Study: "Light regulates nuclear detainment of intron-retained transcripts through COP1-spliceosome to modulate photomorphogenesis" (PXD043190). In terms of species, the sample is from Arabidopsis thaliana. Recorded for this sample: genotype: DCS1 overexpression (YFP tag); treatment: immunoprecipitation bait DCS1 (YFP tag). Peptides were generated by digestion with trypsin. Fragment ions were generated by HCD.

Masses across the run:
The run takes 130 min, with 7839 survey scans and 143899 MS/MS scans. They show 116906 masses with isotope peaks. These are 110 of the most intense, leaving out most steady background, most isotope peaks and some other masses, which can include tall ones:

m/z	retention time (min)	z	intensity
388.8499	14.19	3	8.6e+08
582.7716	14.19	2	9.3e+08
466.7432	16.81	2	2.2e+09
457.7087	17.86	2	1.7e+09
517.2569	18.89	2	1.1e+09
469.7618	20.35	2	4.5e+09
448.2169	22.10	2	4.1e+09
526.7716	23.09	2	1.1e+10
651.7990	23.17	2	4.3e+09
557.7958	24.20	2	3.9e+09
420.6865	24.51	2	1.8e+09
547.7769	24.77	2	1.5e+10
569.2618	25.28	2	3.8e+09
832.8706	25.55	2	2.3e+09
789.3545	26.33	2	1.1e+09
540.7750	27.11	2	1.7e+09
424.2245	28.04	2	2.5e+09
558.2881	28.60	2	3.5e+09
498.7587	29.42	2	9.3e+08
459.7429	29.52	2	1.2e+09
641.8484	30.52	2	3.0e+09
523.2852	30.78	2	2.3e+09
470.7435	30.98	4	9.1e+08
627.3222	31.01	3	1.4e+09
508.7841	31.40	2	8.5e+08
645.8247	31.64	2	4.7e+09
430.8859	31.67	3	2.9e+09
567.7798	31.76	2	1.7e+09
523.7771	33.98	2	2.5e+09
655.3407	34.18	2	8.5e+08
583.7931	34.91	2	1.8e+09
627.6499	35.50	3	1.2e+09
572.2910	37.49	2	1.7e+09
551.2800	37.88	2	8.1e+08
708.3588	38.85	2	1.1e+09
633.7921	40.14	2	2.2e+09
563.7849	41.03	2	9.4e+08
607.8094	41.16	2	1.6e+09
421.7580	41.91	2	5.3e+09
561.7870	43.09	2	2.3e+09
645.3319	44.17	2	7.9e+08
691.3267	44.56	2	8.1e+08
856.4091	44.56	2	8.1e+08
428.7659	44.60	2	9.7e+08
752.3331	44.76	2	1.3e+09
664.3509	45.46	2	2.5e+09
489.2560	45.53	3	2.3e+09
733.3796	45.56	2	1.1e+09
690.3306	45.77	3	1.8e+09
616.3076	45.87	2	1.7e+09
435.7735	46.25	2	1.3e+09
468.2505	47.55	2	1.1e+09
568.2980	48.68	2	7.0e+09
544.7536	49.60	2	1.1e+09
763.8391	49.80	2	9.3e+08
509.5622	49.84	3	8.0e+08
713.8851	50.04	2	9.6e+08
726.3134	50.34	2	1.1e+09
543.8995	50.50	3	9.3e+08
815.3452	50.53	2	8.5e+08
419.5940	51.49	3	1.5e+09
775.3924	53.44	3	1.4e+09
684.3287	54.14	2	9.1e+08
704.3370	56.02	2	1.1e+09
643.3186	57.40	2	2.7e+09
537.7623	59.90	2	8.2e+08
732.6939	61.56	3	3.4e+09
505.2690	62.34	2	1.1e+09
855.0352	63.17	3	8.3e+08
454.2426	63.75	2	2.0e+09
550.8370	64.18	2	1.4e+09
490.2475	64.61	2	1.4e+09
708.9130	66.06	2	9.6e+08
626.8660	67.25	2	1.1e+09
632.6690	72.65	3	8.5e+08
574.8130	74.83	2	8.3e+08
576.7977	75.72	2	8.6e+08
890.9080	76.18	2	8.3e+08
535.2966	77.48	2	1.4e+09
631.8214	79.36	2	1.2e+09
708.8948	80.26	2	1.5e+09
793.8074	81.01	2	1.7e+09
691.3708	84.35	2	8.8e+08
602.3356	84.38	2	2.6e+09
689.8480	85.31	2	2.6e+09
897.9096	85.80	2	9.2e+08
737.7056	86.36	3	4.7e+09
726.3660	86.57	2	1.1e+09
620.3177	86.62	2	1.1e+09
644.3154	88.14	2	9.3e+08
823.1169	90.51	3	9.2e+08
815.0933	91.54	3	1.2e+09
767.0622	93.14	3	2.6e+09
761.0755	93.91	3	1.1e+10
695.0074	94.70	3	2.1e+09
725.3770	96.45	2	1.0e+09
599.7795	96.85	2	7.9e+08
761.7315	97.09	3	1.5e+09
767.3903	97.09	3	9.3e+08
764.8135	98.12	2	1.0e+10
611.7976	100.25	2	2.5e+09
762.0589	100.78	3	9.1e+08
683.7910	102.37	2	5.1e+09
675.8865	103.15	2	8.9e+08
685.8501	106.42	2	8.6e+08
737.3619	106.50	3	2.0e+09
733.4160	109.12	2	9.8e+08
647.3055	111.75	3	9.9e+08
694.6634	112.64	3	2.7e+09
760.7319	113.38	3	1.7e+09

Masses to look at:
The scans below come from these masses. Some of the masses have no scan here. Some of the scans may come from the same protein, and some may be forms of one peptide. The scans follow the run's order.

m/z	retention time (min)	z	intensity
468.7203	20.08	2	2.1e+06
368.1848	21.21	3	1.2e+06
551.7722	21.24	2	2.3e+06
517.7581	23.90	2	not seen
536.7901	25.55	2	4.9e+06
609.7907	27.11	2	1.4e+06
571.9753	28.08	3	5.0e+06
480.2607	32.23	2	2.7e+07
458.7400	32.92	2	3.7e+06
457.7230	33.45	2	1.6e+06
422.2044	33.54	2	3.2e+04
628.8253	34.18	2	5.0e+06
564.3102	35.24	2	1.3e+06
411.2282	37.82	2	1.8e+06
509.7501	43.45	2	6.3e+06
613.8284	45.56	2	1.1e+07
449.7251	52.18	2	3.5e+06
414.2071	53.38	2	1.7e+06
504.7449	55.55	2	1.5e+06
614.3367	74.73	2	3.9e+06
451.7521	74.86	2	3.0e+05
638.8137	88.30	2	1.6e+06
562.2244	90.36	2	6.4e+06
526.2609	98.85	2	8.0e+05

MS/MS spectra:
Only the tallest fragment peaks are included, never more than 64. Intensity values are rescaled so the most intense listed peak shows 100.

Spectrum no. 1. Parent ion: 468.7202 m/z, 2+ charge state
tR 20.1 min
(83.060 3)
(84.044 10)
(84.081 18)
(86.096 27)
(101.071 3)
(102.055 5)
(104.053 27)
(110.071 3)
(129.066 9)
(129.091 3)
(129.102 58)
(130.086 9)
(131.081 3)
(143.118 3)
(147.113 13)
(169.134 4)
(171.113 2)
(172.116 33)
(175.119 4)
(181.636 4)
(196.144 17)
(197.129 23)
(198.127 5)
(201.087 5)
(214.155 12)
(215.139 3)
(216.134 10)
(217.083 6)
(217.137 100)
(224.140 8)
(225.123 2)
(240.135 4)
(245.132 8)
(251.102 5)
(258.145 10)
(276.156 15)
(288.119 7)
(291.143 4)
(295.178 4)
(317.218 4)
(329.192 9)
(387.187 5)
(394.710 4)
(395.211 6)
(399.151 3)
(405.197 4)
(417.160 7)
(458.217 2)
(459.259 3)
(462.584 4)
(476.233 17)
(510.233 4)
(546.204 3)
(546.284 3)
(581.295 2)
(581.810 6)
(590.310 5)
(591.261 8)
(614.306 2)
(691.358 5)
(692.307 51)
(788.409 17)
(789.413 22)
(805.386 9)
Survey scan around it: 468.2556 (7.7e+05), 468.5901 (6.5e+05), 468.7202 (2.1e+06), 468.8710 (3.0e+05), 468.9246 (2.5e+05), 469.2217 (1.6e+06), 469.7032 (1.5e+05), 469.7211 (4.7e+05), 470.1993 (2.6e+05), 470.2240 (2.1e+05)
Candidates, best first:
  MITDAEEK (secure)
Protein: Cysteine synthase, chloroplastic/chromoplastic (OASB, P47999)
Ions assigned: [(217.137, "a2"), (129.102, "y1-H2O"), (692.307, "y6"), (104.053, "imm. M"), (86.096, "imm. L/I"), (197.129, "int(IT-H2O)"), (84.081, "imm. K-NH3"), (476.233, "y4"), (276.156, "y2"), (147.113, "y1"), (84.044, "imm. E-H2O"), (258.145, "y2-H2O"), (805.386, "y7"), (130.086, "y1-NH3"), (245.132, "b2"), (591.261, "y5"), (417.160, "int(TDAE)"), (288.119, "int(TDA)"), (217.083, "int(TD)"), (387.187, "y3-H2O"), (201.087, "int(AE)"), (102.055, "imm. E"), (405.197, "y3"), (215.139, "int(IT)")]

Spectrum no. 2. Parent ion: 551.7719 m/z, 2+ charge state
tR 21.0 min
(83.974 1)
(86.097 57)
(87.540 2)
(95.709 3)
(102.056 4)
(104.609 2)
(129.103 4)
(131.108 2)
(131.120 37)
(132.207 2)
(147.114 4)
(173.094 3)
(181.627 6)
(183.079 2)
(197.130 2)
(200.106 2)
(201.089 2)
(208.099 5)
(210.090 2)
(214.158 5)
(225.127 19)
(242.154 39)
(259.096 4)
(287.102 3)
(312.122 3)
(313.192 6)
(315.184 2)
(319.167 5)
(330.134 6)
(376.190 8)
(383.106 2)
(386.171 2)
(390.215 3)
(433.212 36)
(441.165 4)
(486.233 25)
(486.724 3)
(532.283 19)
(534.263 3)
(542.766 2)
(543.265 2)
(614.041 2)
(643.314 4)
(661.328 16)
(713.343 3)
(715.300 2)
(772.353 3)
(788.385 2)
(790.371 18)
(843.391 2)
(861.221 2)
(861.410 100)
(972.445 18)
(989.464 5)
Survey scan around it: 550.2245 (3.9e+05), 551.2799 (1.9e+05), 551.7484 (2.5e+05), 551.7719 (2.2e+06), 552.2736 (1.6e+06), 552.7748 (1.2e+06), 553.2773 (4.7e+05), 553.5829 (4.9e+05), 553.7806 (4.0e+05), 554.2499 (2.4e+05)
Candidates, best first:
  LQAEEVGGGDK (secure)
Protein: Magnesium protoporphyrin IX methyltransferase, chloroplastic (CHLM, Q9SW18)
Ions assigned: [(861.410, "y9"), (86.097, "imm. L/I"), (242.154, "b2"), (433.212, "y5"), (486.233, "y10-H2O++"), (532.283, "y6"), (225.127, "b2-NH3"), (790.371, "y8"), (972.445, "y10-NH3"), (661.328, "y7"), (376.190, "y4"), (313.192, "b3"), (330.134, "int(AEE)"), (989.464, "y10"), (319.167, "y3"), (214.158, "a2"), (259.096, "int(EE)"), (643.314, "y7-H2O"), (147.114, "y1"), (129.103, "y1-H2O"), (102.056, "imm. E"), (772.353, "y8-H2O"), (312.122, "int(AEE-H2O)"), (287.102, "int(GGGD)"), (173.094, "int(AE-CO)"), (486.724, "y10-NH3++"), (543.265, "precursor-NH3++"), (183.079, "int(AE-H2O)"), (843.391, "y9-H2O"), (201.089, "int(AE)"), (200.106, "int(QA)")]

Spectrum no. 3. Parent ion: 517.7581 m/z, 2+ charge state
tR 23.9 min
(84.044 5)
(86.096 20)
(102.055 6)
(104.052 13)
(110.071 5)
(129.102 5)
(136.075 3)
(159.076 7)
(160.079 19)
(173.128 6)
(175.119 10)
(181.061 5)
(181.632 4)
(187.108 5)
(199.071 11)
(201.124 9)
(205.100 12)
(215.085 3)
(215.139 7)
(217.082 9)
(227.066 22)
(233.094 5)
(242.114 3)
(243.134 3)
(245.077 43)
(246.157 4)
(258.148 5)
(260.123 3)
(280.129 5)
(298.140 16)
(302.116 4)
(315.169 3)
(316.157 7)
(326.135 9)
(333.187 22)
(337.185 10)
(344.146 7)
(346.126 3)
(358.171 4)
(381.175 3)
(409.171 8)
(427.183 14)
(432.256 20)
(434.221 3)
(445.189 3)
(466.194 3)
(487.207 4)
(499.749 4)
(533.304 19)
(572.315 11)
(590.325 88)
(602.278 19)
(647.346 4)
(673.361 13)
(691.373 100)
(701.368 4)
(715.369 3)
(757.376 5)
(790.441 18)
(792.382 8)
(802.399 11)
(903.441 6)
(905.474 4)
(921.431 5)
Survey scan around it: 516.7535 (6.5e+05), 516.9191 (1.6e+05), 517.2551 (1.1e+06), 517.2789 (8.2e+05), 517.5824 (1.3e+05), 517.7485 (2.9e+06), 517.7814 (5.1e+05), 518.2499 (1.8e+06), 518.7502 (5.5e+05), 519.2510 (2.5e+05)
Candidates, best first:
  EDVTGTVSAR (secure)
Protein: DUF7733 domain-containing protein (At5g52420, A0A178UH76)
Ions assigned: [(691.373, "y7"), (590.325, "y6"), (245.077, "b2"), (227.066, "b2-H2O"), (333.187, "y3"), (432.256, "y4"), (533.304, "y5"), (790.441, "y8"), (427.183, "b4-H2O"), (673.361, "y7-H2O"), (572.315, "y6-H2O"), (337.185, "y7-H2O++"), (175.119, "y1"), (201.124, "int(VT)"), (326.135, "b3-H2O"), (217.082, "a2"), (159.076, "int(TG)"), (344.146, "b3"), (102.055, "a1"), (173.128, "int(VT-CO)"), (84.044, "imm. E-H2O"), (187.108, "int(VS)"), (258.148, "y5-H2O++"), (246.157, "y2"), (905.474, "y9"), (260.123, "int(TGT)"), (445.189, "b4"), (242.114, "int(TGT-H2O)")]

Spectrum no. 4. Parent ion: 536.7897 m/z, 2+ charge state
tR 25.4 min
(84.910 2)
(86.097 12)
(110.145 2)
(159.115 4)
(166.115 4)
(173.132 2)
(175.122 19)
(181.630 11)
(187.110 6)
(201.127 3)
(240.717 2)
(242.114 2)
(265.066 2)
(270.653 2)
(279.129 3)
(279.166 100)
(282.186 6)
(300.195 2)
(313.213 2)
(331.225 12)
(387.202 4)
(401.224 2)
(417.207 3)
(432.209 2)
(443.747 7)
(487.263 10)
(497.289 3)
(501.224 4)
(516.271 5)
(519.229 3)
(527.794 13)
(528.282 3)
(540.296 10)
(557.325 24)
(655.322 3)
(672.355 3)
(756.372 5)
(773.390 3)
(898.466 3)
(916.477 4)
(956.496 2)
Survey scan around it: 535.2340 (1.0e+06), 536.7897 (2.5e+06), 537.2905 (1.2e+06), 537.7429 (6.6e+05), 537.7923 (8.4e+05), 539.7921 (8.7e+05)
Candidates, best first:
  VSLTDPERR (secure)
Protein: Magnesium protoporphyrin IX methyltransferase, chloroplastic (CHLM, Q9SW18)
Ions assigned: [(279.166, "y4++"), (557.325, "y4"), (175.122, "y1"), (527.794, "precursor-H2O++"), (331.225, "y2"), (86.097, "imm. L/I"), (540.296, "y4-NH3"), (487.263, "y8++"), (443.747, "y7++"), (282.186, "b3-H2O"), (187.110, "b2"), (516.271, "b5"), (756.372, "y6-NH3"), (387.202, "y6++"), (159.115, "a2"), (898.466, "b8"), (201.127, "int(SL)"), (655.322, "y5-NH3"), (672.355, "y5"), (417.207, "int(SLTD)"), (528.282, "precursor-NH3++"), (773.390, "y6"), (270.653, "y4-NH3++"), (956.496, "y8-NH3"), (173.132, "int(SL-CO)"), (300.195, "b3"), (313.213, "y2-H2O")]

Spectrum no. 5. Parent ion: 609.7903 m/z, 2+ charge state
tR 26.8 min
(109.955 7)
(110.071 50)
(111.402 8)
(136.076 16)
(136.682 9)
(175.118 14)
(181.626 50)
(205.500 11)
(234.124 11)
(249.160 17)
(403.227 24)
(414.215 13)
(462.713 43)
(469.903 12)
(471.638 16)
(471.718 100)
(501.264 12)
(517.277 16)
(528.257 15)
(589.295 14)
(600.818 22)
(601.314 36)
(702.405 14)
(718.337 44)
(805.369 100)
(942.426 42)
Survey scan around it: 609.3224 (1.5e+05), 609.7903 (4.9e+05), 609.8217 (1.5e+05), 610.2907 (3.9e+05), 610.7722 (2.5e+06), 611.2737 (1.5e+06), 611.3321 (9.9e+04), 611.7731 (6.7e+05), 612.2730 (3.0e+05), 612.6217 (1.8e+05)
Candidates, best first:
  YLHSEADVER (secure)
Protein: Magnesium protoporphyrin IX methyltransferase, chloroplastic (CHLM, Q9SW18)
Ions assigned: [(805.369, "y7"), (471.718, "y8++"), (110.071, "imm. H"), (718.337, "y6"), (462.713, "y8-H2O++"), (942.426, "y8"), (403.227, "y3"), (249.160, "a2"), (136.076, "imm. Y"), (528.257, "y9++"), (589.295, "y5"), (175.118, "y1"), (414.215, "b3")]

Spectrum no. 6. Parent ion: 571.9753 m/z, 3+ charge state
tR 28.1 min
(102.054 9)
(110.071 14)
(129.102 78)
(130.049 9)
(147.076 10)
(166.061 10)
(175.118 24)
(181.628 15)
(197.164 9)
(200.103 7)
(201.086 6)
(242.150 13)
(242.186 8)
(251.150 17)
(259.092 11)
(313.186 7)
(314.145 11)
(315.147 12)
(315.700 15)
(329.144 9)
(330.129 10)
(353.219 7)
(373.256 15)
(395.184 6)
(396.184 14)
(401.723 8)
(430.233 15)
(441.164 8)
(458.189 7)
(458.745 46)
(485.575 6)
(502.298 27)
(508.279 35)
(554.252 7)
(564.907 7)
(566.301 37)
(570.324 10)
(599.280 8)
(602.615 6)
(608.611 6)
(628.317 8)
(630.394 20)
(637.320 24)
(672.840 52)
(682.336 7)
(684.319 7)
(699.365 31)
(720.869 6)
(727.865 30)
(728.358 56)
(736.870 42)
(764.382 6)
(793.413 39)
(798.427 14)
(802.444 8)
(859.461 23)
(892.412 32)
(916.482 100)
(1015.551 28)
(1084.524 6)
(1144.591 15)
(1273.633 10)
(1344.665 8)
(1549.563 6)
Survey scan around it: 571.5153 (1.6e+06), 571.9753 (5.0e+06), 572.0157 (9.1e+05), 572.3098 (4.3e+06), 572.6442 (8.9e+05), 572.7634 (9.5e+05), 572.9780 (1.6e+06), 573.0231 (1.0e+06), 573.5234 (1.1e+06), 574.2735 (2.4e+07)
Candidates, best first:
  KLQAEEVGGGDKEVVR (secure)
Protein: Magnesium protoporphyrin IX methyltransferase, chloroplastic (CHLM, Q9SW18)
Ions assigned: [(916.482, "y9"), (728.358, "y14-NH3++"), (672.840, "y13++"), (458.745, "y9++"), (736.870, "y14++"), (793.413, "y15++"), (566.301, "precursor-NH3+++"), (508.279, "y10++"), (699.365, "b6"), (727.865, "y14-H2O++"), (1015.551, "y10"), (502.298, "y4"), (637.320, "y12++"), (175.118, "y1"), (859.461, "y8"), (630.394, "y5"), (1144.591, "y11"), (430.233, "y8++"), (315.700, "y5++"), (373.256, "y3"), (798.427, "b7"), (242.150, "int(LQ)"), (259.092, "int(EE)"), (1273.633, "y12"), (570.324, "b5"), (330.129, "int(AEE)"), (329.144, "int(QAE)"), (102.054, "imm. E"), (1344.665, "y13"), (401.723, "y7++"), (242.186, "b2"), (802.444, "y7"), (628.317, "y12-H2O++"), (353.219, "b3-NH3"), (313.186, "int(LQA)"), (458.189, "int(QAEE)"), (200.103, "int(QA)"), (682.336, "b6-NH3"), (201.086, "int(AE)"), (720.869, "b14++"), (1084.524, "b11")]

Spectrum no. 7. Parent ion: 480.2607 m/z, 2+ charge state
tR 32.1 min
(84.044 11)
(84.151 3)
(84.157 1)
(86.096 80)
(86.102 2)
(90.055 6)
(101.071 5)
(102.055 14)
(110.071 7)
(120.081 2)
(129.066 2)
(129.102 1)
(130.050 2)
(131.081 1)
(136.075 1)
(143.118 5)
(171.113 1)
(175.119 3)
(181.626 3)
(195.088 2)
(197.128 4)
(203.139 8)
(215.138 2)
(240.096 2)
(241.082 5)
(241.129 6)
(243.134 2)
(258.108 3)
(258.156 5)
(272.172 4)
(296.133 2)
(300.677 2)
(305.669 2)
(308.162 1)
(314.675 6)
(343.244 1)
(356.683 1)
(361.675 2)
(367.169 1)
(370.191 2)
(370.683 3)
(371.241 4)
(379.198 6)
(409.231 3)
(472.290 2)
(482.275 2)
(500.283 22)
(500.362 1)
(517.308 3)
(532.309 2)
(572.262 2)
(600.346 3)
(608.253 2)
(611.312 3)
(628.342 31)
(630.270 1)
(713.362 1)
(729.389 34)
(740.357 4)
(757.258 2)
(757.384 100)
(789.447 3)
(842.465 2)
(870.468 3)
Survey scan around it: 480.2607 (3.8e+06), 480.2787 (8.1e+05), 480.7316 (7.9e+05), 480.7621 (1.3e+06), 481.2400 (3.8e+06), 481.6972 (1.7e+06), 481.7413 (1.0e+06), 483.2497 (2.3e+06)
Candidates, best first:
  TRLEQEIA (secure)
Protein: Keratin, type I cytoskeletal 16 (KRT16, P08779, Homo sapiens) (or a close relative), a common contaminant
Ions assigned: [(757.384, "b6"), (86.096, "imm. L/I"), (729.389, "a6"), (628.342, "b5"), (500.283, "b4"), (102.055, "imm. E"), (84.044, "imm. E-H2O"), (203.139, "y2"), (241.129, "b2-NH3"), (90.055, "y1"), (379.198, "b6++"), (314.675, "b5++"), (101.071, "imm. Q"), (258.156, "b2"), (371.241, "b3"), (740.357, "b6-NH3"), (600.346, "a5"), (258.108, "int(EQ)"), (611.312, "b5-NH3"), (870.468, "b7"), (370.683, "b6-NH3++"), (243.134, "int(LE)"), (370.191, "b6-H2O++"), (472.290, "a4"), (305.669, "b5-H2O++"), (215.138, "int(LE-CO)"), (572.262, "y5-NH3"), (240.096, "int(EQ-H2O)"), (482.275, "b4-H2O"), (343.244, "a3")]

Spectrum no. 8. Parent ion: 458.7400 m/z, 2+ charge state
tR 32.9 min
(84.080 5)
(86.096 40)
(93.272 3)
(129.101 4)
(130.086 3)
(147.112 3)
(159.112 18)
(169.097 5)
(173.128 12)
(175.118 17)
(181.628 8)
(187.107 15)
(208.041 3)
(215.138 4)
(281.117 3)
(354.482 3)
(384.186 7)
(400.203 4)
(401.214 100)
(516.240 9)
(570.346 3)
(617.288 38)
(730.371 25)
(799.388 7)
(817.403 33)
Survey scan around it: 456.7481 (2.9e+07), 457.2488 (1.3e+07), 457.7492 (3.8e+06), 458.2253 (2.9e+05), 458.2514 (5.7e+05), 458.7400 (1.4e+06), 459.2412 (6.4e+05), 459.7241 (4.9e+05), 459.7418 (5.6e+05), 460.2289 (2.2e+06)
Compared with scan 4, the neutral mass is about 156.10 Da lighter. Recurring here: scan 4's b2 and y1. Shifted by that mass: scan 4's y6 to 617.288 (y5 here).
Candidates, best first:
  VSLTDPER (secure)
Protein: Magnesium protoporphyrin IX methyltransferase, chloroplastic (CHLM, Q9SW18)
Ions assigned: [(401.214, "y3"), (86.096, "imm. L/I"), (617.288, "y5"), (817.403, "y7"), (730.371, "y6"), (159.112, "a2"), (175.118, "y1"), (187.107, "b2"), (516.240, "y4"), (384.186, "y3-NH3"), (799.388, "y7-H2O"), (169.097, "b2-H2O"), (400.203, "y7-H2O++"), (215.138, "int(LT)")]

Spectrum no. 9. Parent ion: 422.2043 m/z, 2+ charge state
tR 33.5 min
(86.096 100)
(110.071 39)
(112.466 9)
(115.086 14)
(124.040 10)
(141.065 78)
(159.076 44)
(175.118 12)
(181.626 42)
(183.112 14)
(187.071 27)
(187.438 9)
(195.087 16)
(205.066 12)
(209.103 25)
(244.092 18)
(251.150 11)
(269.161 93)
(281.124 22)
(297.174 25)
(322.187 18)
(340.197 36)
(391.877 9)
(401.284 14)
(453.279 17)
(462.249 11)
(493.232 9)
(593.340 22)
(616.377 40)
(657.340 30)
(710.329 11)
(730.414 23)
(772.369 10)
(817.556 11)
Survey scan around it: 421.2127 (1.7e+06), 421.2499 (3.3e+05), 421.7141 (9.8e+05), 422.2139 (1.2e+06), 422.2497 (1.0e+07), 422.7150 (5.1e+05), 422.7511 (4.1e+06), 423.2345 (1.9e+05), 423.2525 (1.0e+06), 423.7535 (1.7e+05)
Candidates, best first:
  ADGM[+15.9949]IAHL (secure)
Protein: Magnesium protoporphyrin IX methyltransferase, chloroplastic (CHLM, Q9SW18)
Ions assigned: [(86.096, "imm. L/I"), (269.161, "y2"), (159.076, "a2"), (110.071, "imm. H"), (340.197, "y3"), (657.340, "y6"), (187.071, "b2"), (209.103, "int(AH)"), (593.340, "y6-CH4SO"), (244.092, "b3"), (322.187, "y3-H2O"), (453.279, "y4"), (205.066, "int(GM[+15.9949])"), (251.150, "y2-H2O"), (772.369, "y7")]

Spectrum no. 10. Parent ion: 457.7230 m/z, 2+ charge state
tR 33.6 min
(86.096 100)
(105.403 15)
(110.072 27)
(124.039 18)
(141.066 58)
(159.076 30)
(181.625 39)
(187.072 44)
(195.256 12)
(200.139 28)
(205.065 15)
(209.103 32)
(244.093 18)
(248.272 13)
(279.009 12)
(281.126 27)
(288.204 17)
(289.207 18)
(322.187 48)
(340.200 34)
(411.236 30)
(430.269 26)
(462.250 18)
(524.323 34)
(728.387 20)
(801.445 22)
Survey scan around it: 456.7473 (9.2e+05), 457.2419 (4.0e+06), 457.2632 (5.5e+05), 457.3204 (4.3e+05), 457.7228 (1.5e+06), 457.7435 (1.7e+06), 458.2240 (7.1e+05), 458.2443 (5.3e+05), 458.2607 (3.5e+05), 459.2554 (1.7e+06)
Against scan 9, the neutral mass is about 71.04 Da heavier. The peaks in common include that scan's b2 and b3. Shifted by that mass: that scan's y2 to 340.200 (y3 here), y3 to 411.236 (y4 here), y4 to 524.323 (y5 here), y6 to 728.387 (y7 here).
Candidates, best first:
  ADGM[+15.9949]IAHLA (secure)
Protein: Magnesium protoporphyrin IX methyltransferase, chloroplastic (CHLM, Q9SW18)
Ions assigned: [(86.096, "imm. L/I"), (322.187, "y3-H2O"), (187.072, "b2"), (524.323, "y5"), (340.200, "y3"), (209.103, "int(AH)"), (159.076, "a2"), (411.236, "y4"), (110.072, "imm. H"), (728.387, "y7"), (244.093, "b3"), (205.065, "int(GM[+15.9949])")]

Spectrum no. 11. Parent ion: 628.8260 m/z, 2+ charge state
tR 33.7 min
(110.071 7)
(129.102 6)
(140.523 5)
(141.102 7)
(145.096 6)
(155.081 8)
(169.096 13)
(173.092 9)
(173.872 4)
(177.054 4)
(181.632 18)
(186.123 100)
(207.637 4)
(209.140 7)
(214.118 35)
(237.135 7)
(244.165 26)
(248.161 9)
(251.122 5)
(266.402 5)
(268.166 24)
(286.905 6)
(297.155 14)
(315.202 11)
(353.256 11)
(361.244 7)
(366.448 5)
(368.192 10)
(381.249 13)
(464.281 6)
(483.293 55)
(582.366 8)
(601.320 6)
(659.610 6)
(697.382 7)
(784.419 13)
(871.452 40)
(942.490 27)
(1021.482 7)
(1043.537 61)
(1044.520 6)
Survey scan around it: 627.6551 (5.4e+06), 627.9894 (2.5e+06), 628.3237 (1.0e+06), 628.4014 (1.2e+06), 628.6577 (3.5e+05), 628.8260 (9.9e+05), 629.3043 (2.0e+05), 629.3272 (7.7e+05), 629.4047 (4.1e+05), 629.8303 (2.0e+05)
Candidates, best first:
  NVTASSDVPAAPK (secure)
Protein: At5g24165 (At5g24165, Q8LDQ8)
Ions assigned: [(186.123, "a2"), (1043.537, "y11"), (483.293, "y5"), (871.452, "y9"), (214.118, "b2"), (942.490, "y10"), (244.165, "y2"), (268.166, "int(VPA)"), (297.155, "b3-H2O"), (784.419, "y8"), (169.096, "int(PA)"), (315.202, "y3"), (368.192, "b4-H2O"), (173.092, "int(TA)"), (155.081, "int(TA-H2O)"), (582.366, "y6"), (697.382, "y7"), (141.102, "int(PA-CO)"), (145.096, "int(TA-CO)"), (129.102, "y1-H2O")]

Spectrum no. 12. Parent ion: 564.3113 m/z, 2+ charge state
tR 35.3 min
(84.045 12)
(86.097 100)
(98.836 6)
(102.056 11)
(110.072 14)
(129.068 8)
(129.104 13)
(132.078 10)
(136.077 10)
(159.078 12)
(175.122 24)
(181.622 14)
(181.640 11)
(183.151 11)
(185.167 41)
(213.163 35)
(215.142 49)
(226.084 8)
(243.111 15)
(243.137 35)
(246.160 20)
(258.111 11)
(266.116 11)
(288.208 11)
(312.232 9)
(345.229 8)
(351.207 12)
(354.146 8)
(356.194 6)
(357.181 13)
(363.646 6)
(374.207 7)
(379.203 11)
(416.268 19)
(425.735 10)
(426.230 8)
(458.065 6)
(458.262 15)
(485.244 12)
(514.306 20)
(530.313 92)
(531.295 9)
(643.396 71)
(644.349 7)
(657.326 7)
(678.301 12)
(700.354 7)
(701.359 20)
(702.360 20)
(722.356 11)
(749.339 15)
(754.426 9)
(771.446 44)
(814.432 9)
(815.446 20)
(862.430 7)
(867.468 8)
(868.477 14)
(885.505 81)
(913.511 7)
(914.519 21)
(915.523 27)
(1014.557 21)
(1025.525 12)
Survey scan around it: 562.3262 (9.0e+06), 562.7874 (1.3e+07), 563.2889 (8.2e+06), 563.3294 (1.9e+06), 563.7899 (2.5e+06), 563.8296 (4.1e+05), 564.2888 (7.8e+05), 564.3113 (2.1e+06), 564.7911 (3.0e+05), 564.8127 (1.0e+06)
Candidates, best first:
  LENQINAVAR (secure)
Protein: hypothetical protein (AT9943_LOCUS8960, A0A7G2EF38)
Ions assigned: [(86.097, "imm. L/I"), (530.313, "y5"), (885.505, "y8"), (643.396, "y6"), (215.142, "a2"), (243.137, "b2"), (175.122, "y1"), (1014.557, "y9"), (246.160, "y2"), (416.268, "y4"), (243.111, "int(NQ)"), (868.477, "y8-NH3"), (357.181, "b3"), (84.045, "imm. E-H2O"), (485.244, "b4"), (102.056, "imm. E"), (754.426, "y7-NH3"), (345.229, "y3")]

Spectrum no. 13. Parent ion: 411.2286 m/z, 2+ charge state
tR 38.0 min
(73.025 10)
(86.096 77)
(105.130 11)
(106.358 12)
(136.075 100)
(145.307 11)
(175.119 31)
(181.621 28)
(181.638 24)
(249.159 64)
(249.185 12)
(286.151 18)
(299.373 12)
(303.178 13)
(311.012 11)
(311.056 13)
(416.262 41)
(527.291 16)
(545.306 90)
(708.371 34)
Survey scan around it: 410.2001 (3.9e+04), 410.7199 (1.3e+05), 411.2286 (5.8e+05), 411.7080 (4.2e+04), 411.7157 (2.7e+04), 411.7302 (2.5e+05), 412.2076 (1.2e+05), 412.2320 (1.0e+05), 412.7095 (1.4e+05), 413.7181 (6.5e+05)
Candidates, best first:
  LYELGAR (secure)
Protein: GDSL esterase/lipase At4g28780 (At4g28780, Q9SVU5) (or a close relative)
Ions assigned: [(136.075, "imm. Y"), (545.306, "y5"), (86.096, "imm. L/I"), (249.159, "a2"), (416.262, "y4"), (708.371, "y6"), (175.119, "y1"), (286.151, "y3-NH3"), (527.291, "y5-H2O"), (303.178, "y3")]

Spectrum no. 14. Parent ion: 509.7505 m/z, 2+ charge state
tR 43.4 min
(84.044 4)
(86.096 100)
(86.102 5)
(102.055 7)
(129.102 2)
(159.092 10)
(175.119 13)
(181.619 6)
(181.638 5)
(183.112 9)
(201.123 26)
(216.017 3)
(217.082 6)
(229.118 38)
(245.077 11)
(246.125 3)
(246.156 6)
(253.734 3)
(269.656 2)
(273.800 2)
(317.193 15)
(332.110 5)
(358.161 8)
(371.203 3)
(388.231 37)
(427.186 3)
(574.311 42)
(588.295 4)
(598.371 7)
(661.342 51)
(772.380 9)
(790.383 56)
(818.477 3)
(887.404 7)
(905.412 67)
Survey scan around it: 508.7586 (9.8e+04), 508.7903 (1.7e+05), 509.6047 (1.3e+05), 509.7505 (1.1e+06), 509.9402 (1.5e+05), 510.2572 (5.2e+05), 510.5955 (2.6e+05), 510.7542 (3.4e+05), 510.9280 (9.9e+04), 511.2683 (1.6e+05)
Candidates, best first:
  IDESWAAAR (secure)
Protein: Exocyst complex component SEC8 (SEC8, Q93YU5)
Ions assigned: [(86.096, "imm. L/I"), (905.412, "y8"), (790.383, "y7"), (661.342, "y6"), (574.311, "y5"), (229.118, "b2"), (388.231, "y4"), (201.123, "a2"), (317.193, "y3"), (175.119, "y1"), (245.077, "int(DE)"), (159.092, "imm. W"), (772.380, "y7-H2O"), (358.161, "b3"), (887.404, "y8-H2O"), (102.055, "imm. E"), (246.156, "y2"), (217.082, "int(ES)"), (332.110, "int(DES)"), (84.044, "imm. E-H2O"), (371.203, "y4-NH3"), (427.186, "b4-H2O")]

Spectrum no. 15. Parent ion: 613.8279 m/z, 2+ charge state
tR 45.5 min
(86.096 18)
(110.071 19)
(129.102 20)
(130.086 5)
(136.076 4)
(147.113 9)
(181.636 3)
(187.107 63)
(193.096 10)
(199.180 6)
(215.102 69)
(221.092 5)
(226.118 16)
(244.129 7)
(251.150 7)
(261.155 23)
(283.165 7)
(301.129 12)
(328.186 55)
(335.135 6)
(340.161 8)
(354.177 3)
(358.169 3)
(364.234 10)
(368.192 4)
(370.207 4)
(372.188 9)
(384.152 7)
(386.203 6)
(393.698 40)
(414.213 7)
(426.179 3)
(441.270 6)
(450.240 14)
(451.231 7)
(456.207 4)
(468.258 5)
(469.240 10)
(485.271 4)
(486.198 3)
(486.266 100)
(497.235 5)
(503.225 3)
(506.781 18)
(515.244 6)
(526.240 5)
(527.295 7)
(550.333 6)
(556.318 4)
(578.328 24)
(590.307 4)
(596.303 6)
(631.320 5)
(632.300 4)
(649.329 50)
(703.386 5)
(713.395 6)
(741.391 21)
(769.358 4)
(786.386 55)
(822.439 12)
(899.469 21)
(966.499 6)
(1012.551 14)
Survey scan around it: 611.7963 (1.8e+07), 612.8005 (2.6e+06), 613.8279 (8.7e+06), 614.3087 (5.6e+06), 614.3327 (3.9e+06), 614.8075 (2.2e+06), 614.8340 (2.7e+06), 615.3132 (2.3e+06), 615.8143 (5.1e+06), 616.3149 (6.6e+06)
Candidates, best first:
  DVLIHYPQNK (secure)
Protein: Magnesium protoporphyrin IX methyltransferase, chloroplastic (CHLM, Q9SW18)
Ions assigned: [(486.266, "y4"), (215.102, "b2"), (187.107, "a2"), (328.186, "b3"), (786.386, "y6"), (649.329, "y5"), (393.698, "y6++"), (578.328, "b5"), (261.155, "y2"), (899.469, "y7"), (741.391, "b6"), (129.102, "y1-H2O"), (110.071, "imm. H"), (86.096, "imm. L/I"), (506.781, "y8++"), (226.118, "int(PQ)"), (1012.551, "y8"), (450.240, "y7++"), (301.129, "int(HY)"), (469.240, "y4-NH3"), (364.234, "int(LIH)"), (147.113, "y1"), (372.188, "y3-NH3"), (340.161, "int(PQN)"), (251.150, "int(IH)"), (527.295, "int(LIHY)"), (244.129, "y2-NH3"), (414.213, "int(IHY)"), (966.499, "b8"), (441.270, "b4"), (550.333, "a5"), (713.395, "a6"), (130.086, "y1-NH3"), (468.258, "y4-H2O"), (526.240, "int(HYPQ)"), (632.300, "y5-NH3"), (136.076, "imm. Y"), (556.318, "y9++"), (769.358, "y6-NH3"), (503.225, "int(YPQN)")]

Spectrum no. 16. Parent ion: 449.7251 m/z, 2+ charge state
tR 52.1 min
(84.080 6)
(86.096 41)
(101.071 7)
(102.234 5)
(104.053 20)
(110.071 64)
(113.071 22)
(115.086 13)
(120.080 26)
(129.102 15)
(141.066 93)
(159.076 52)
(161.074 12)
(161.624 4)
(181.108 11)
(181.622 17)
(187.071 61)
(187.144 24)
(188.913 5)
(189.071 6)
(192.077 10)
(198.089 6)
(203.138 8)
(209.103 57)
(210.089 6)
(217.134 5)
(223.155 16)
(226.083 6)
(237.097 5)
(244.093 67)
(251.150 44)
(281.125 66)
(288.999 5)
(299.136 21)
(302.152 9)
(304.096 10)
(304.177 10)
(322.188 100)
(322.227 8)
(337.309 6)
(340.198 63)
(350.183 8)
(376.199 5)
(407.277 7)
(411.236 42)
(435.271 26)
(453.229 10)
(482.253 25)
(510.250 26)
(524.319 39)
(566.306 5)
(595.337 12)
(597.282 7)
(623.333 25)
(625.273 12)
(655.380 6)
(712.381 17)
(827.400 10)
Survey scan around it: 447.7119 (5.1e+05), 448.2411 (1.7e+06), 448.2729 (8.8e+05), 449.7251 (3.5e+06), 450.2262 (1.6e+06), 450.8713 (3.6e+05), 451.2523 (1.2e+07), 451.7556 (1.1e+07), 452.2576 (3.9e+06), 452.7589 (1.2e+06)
Relative to scan 10, the neutral mass is about 16.00 Da lighter. The peaks in common include that scan's b2, b3, y3, y4 and y5. Moved by the same mass: that scan's y7 to 712.381.
Candidates, best first:
  ADGMIAHLA (secure)
Protein: Magnesium protoporphyrin IX methyltransferase, chloroplastic (CHLM, Q9SW18)
Ions assigned: [(322.188, "y3-H2O"), (244.093, "b3"), (110.071, "imm. H"), (340.198, "y3"), (187.071, "b2"), (159.076, "a2"), (411.236, "y4"), (86.096, "imm. L/I"), (524.319, "y5"), (435.271, "int(IAHL)"), (104.053, "imm. M"), (712.381, "y7"), (827.400, "y8"), (453.229, "int(MIAH)"), (304.096, "int(DGM)"), (302.152, "int(GMI)"), (203.138, "y2"), (226.083, "b3-H2O")]

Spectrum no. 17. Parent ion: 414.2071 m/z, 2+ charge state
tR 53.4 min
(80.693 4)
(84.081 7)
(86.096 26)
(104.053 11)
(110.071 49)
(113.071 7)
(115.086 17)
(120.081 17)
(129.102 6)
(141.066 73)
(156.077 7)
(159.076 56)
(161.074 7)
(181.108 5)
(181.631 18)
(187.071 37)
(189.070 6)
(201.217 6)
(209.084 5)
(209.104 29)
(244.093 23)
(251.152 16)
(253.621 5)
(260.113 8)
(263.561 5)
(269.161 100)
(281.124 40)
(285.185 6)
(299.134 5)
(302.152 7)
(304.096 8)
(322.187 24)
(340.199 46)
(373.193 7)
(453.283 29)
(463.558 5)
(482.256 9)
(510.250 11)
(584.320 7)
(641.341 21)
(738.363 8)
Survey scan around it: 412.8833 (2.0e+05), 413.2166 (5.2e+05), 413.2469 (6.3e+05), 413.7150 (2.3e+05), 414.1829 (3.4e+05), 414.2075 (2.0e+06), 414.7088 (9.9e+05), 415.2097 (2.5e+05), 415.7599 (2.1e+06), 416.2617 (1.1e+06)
Compared with scan 9, this peptide measures about 15.99 Da lighter. The peaks in common include scan 9's b2, b3, y2, y3 and y4. Moved by the same mass: scan 9's y6 to 641.341.
Candidates, best first:
  ADGMIAHL (secure)
Protein: Magnesium protoporphyrin IX methyltransferase, chloroplastic (CHLM, Q9SW18)
Ions assigned: [(269.161, "y2"), (159.076, "a2"), (110.071, "imm. H"), (340.199, "y3"), (187.071, "b2"), (209.104, "int(AH)"), (453.283, "y4"), (86.096, "imm. L/I"), (322.187, "y3-H2O"), (244.093, "b3"), (641.341, "y6"), (251.152, "y2-H2O"), (104.053, "imm. M"), (304.096, "int(DGM)"), (738.363, "y7-H2O"), (161.074, "int(GM-CO)"), (373.193, "int(GMIA)"), (302.152, "int(GMI)"), (584.320, "y5"), (189.070, "int(GM)"), (181.108, "int(AH-CO)")]

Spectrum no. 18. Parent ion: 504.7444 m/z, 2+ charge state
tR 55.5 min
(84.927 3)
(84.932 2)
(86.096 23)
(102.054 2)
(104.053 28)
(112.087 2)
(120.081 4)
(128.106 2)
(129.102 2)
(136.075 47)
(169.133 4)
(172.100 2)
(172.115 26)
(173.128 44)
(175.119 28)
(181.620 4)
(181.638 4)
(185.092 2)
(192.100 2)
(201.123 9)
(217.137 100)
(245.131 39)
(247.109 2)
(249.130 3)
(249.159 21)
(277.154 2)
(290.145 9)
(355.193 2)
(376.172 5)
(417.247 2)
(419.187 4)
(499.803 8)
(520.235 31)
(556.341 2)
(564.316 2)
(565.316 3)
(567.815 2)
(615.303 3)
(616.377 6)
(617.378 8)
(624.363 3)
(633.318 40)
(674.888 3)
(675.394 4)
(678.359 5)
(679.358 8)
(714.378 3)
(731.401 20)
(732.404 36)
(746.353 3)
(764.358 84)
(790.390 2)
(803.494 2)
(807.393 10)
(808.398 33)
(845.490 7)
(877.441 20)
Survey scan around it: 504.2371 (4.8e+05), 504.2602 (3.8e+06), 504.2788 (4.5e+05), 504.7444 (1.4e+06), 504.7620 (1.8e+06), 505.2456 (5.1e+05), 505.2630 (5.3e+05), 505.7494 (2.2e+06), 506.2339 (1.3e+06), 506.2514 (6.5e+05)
Candidates, best first:
  MLMLTEDR (secure)
Protein: Magnesium protoporphyrin IX methyltransferase, chloroplastic (CHLM, Q9SW18)
Ions assigned: [(217.137, "a2"), (764.358, "y6"), (633.318, "y5"), (245.131, "b2"), (520.235, "y4"), (175.119, "y1"), (104.053, "imm. M"), (86.096, "imm. L/I"), (877.441, "y7"), (290.145, "y2"), (376.172, "b3"), (419.187, "y3"), (746.353, "y6-H2O"), (615.303, "y5-H2O"), (102.054, "imm. E"), (112.087, "imm. R-NH3")]

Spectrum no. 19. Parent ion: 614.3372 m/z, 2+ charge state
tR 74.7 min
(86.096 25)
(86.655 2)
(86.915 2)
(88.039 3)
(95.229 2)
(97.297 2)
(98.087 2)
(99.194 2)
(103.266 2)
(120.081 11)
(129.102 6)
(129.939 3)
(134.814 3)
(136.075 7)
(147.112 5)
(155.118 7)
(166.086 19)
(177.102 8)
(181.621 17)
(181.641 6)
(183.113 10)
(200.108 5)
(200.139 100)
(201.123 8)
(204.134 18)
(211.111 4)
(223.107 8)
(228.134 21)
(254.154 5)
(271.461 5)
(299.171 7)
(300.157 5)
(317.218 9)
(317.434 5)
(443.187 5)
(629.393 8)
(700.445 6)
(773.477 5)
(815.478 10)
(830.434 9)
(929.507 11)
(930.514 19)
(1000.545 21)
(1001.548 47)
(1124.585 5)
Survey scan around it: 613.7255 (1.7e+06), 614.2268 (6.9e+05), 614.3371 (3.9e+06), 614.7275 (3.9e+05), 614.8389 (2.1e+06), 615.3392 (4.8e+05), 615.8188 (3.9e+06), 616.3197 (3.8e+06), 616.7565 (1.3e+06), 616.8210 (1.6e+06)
Candidates, best first:
  NIADNAAQLIGK (secure)
Protein: Cysteine synthase, chloroplastic/chromoplastic (OASB, P47999)
Ions assigned: [(200.139, "a2"), (86.096, "imm. L/I"), (228.134, "b2"), (1000.545, "y10"), (204.134, "y2"), (929.507, "y9"), (317.218, "y3"), (629.393, "y6"), (299.171, "b3"), (700.445, "y7"), (129.102, "y1-H2O"), (300.157, "int(IAD)"), (147.112, "y1"), (211.111, "b2-NH3"), (88.039, "imm. D")]

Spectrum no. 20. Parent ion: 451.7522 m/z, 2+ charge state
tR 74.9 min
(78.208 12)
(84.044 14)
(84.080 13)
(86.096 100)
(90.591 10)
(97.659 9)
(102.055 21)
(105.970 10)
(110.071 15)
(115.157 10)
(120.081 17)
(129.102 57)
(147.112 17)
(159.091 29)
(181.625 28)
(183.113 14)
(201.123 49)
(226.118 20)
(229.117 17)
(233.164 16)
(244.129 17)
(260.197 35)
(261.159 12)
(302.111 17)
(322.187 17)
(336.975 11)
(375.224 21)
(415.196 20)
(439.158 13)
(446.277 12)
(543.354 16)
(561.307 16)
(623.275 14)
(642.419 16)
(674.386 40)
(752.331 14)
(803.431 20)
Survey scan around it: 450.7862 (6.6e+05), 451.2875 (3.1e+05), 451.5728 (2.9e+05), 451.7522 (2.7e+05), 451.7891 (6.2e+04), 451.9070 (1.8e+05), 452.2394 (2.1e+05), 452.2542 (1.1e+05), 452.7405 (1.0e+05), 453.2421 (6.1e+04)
Candidates, best first:
  VEIDWIK (secure)
Protein: Probable complex I intermediate-associated protein 30 (At1g17350, Q9LQI7)
Ions assigned: [(86.096, "imm. L/I"), (129.102, "y1-H2O"), (201.123, "a2"), (674.386, "y5"), (260.197, "y2"), (159.091, "imm. W"), (102.055, "imm. E"), (803.431, "y6"), (415.196, "int(IDW)"), (229.117, "b2"), (147.112, "y1"), (302.111, "int(DW)"), (561.307, "y4"), (84.044, "imm. E-H2O"), (84.080, "imm. K-NH3"), (446.277, "y3")]

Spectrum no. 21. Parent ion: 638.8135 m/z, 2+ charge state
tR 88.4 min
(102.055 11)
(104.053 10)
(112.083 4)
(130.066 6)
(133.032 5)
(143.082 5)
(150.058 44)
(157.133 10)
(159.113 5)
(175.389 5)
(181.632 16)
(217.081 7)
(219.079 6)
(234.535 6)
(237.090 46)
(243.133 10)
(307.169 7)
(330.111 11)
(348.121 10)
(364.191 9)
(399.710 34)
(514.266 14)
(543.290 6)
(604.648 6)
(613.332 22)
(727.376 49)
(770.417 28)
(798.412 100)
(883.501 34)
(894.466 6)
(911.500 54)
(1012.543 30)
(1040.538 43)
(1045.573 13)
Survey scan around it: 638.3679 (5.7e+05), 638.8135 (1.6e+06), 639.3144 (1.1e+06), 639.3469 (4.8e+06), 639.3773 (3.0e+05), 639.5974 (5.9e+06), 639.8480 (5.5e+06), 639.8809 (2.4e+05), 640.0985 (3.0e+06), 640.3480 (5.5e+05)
Candidates, best first:
  RDEIVNAIESM (secure)
Protein: Probable plastid-lipid-associated protein 11, chloroplastic (PAP11, O81304)
Ions assigned: [(798.412, "b7"), (911.500, "b8"), (727.376, "b6"), (237.090, "y2"), (150.058, "y1"), (1040.538, "b9"), (399.710, "b7++"), (883.501, "a8"), (1012.543, "a9"), (770.417, "a7"), (613.332, "b5"), (514.266, "b4"), (102.055, "imm. E"), (104.053, "imm. M"), (348.121, "y3-H2O"), (243.133, "int(EI)"), (364.191, "b6++"), (307.169, "b5++"), (217.081, "int(ES)"), (894.466, "b8-NH3"), (219.079, "y2-H2O")]

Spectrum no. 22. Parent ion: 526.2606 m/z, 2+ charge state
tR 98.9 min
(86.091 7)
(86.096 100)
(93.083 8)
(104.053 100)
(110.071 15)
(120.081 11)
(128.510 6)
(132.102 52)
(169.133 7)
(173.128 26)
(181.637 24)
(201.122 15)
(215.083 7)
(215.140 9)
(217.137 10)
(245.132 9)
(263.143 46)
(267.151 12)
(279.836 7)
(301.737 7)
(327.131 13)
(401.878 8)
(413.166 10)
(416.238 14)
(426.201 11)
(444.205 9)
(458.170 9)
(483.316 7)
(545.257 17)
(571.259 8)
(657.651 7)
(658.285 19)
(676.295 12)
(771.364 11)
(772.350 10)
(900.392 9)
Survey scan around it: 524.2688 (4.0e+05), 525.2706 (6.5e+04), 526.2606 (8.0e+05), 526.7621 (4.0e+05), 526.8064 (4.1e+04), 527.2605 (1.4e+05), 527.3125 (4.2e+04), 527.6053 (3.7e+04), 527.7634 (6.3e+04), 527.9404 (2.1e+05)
Candidates, best first:
  TVENTMLML (secure)
Protein: Magnesium protoporphyrin IX methyltransferase, chloroplastic (CHLM, Q9SW18)
Ions assigned: [(86.096, "imm. L/I"), (104.053, "imm. M"), (132.102, "y1"), (263.143, "y2"), (173.128, "a2"), (658.285, "b6-H2O"), (545.257, "b5"), (201.122, "b2"), (676.295, "b6"), (426.201, "b4-H2O"), (771.364, "b7-H2O"), (772.350, "b7-NH3"), (444.205, "b4"), (245.132, "y2-H2O")]

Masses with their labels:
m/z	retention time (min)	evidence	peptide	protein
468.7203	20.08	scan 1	MITDAEEK	OASB
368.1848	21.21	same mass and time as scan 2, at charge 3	LQAEEVGGGDK	CHLM
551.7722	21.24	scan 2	LQAEEVGGGDK	CHLM
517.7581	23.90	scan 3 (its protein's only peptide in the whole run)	EDVTGTVSAR	DUF7733 domain-containing protein (A0A178UH76) (rests on one peptide)
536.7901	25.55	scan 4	VSLTDPERR	CHLM
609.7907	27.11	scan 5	YLHSEADVER	CHLM
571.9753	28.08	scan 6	KLQAEEVGGGDKEVVR	CHLM
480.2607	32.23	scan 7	TRLEQEIA	KRT16 of Homo sapiens (or a close relative), a contaminant
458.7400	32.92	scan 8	VSLTDPER	CHLM
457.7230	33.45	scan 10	ADGM[+15.9949]IAHLA	CHLM
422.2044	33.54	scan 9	ADGM[+15.9949]IAHL	CHLM
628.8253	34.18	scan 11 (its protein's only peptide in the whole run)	NVTASSDVPAAPK	At5g24165 (Q8LDQ8) (rests on one peptide)
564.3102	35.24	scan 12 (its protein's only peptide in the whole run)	LENQINAVAR	hypothetical protein (A0A7G2EF38) (rests on one peptide)
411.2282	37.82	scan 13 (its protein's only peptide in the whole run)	LYELGAR	At4g28780 (or a close relative) (rests on one peptide)
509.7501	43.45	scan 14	IDESWAAAR	SEC8
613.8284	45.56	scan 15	DVLIHYPQNK	CHLM
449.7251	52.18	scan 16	ADGMIAHLA	CHLM
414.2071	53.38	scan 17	ADGMIAHL	CHLM
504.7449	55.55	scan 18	MLMLTEDR	CHLM
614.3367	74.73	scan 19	NIADNAAQLIGK	OASB
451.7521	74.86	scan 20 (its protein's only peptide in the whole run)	VEIDWIK	At1g17350 (rests on one peptide)
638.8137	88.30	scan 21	RDEIVNAIESM	PAP11
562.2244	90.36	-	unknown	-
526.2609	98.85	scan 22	TVENTMLML	CHLM

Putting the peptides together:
- Scans 1 and 19: 2 peptides of Cysteine synthase, chloroplastic/chromoplastic (OASB, P47999). These scans cover residues 74-85 and 123-130 of its 392 residues.
- Scans 2, 4, 5, 6, 8, 9, 10, 15, 16, 17, 18 and 22: 10 peptides of Magnesium protoporphyrin IX methyltransferase, chloroplastic (CHLM, Q9SW18). These scans cover residues 69-77, 79-94, 129-141, 217-235 and 273-282 of its 312 residues.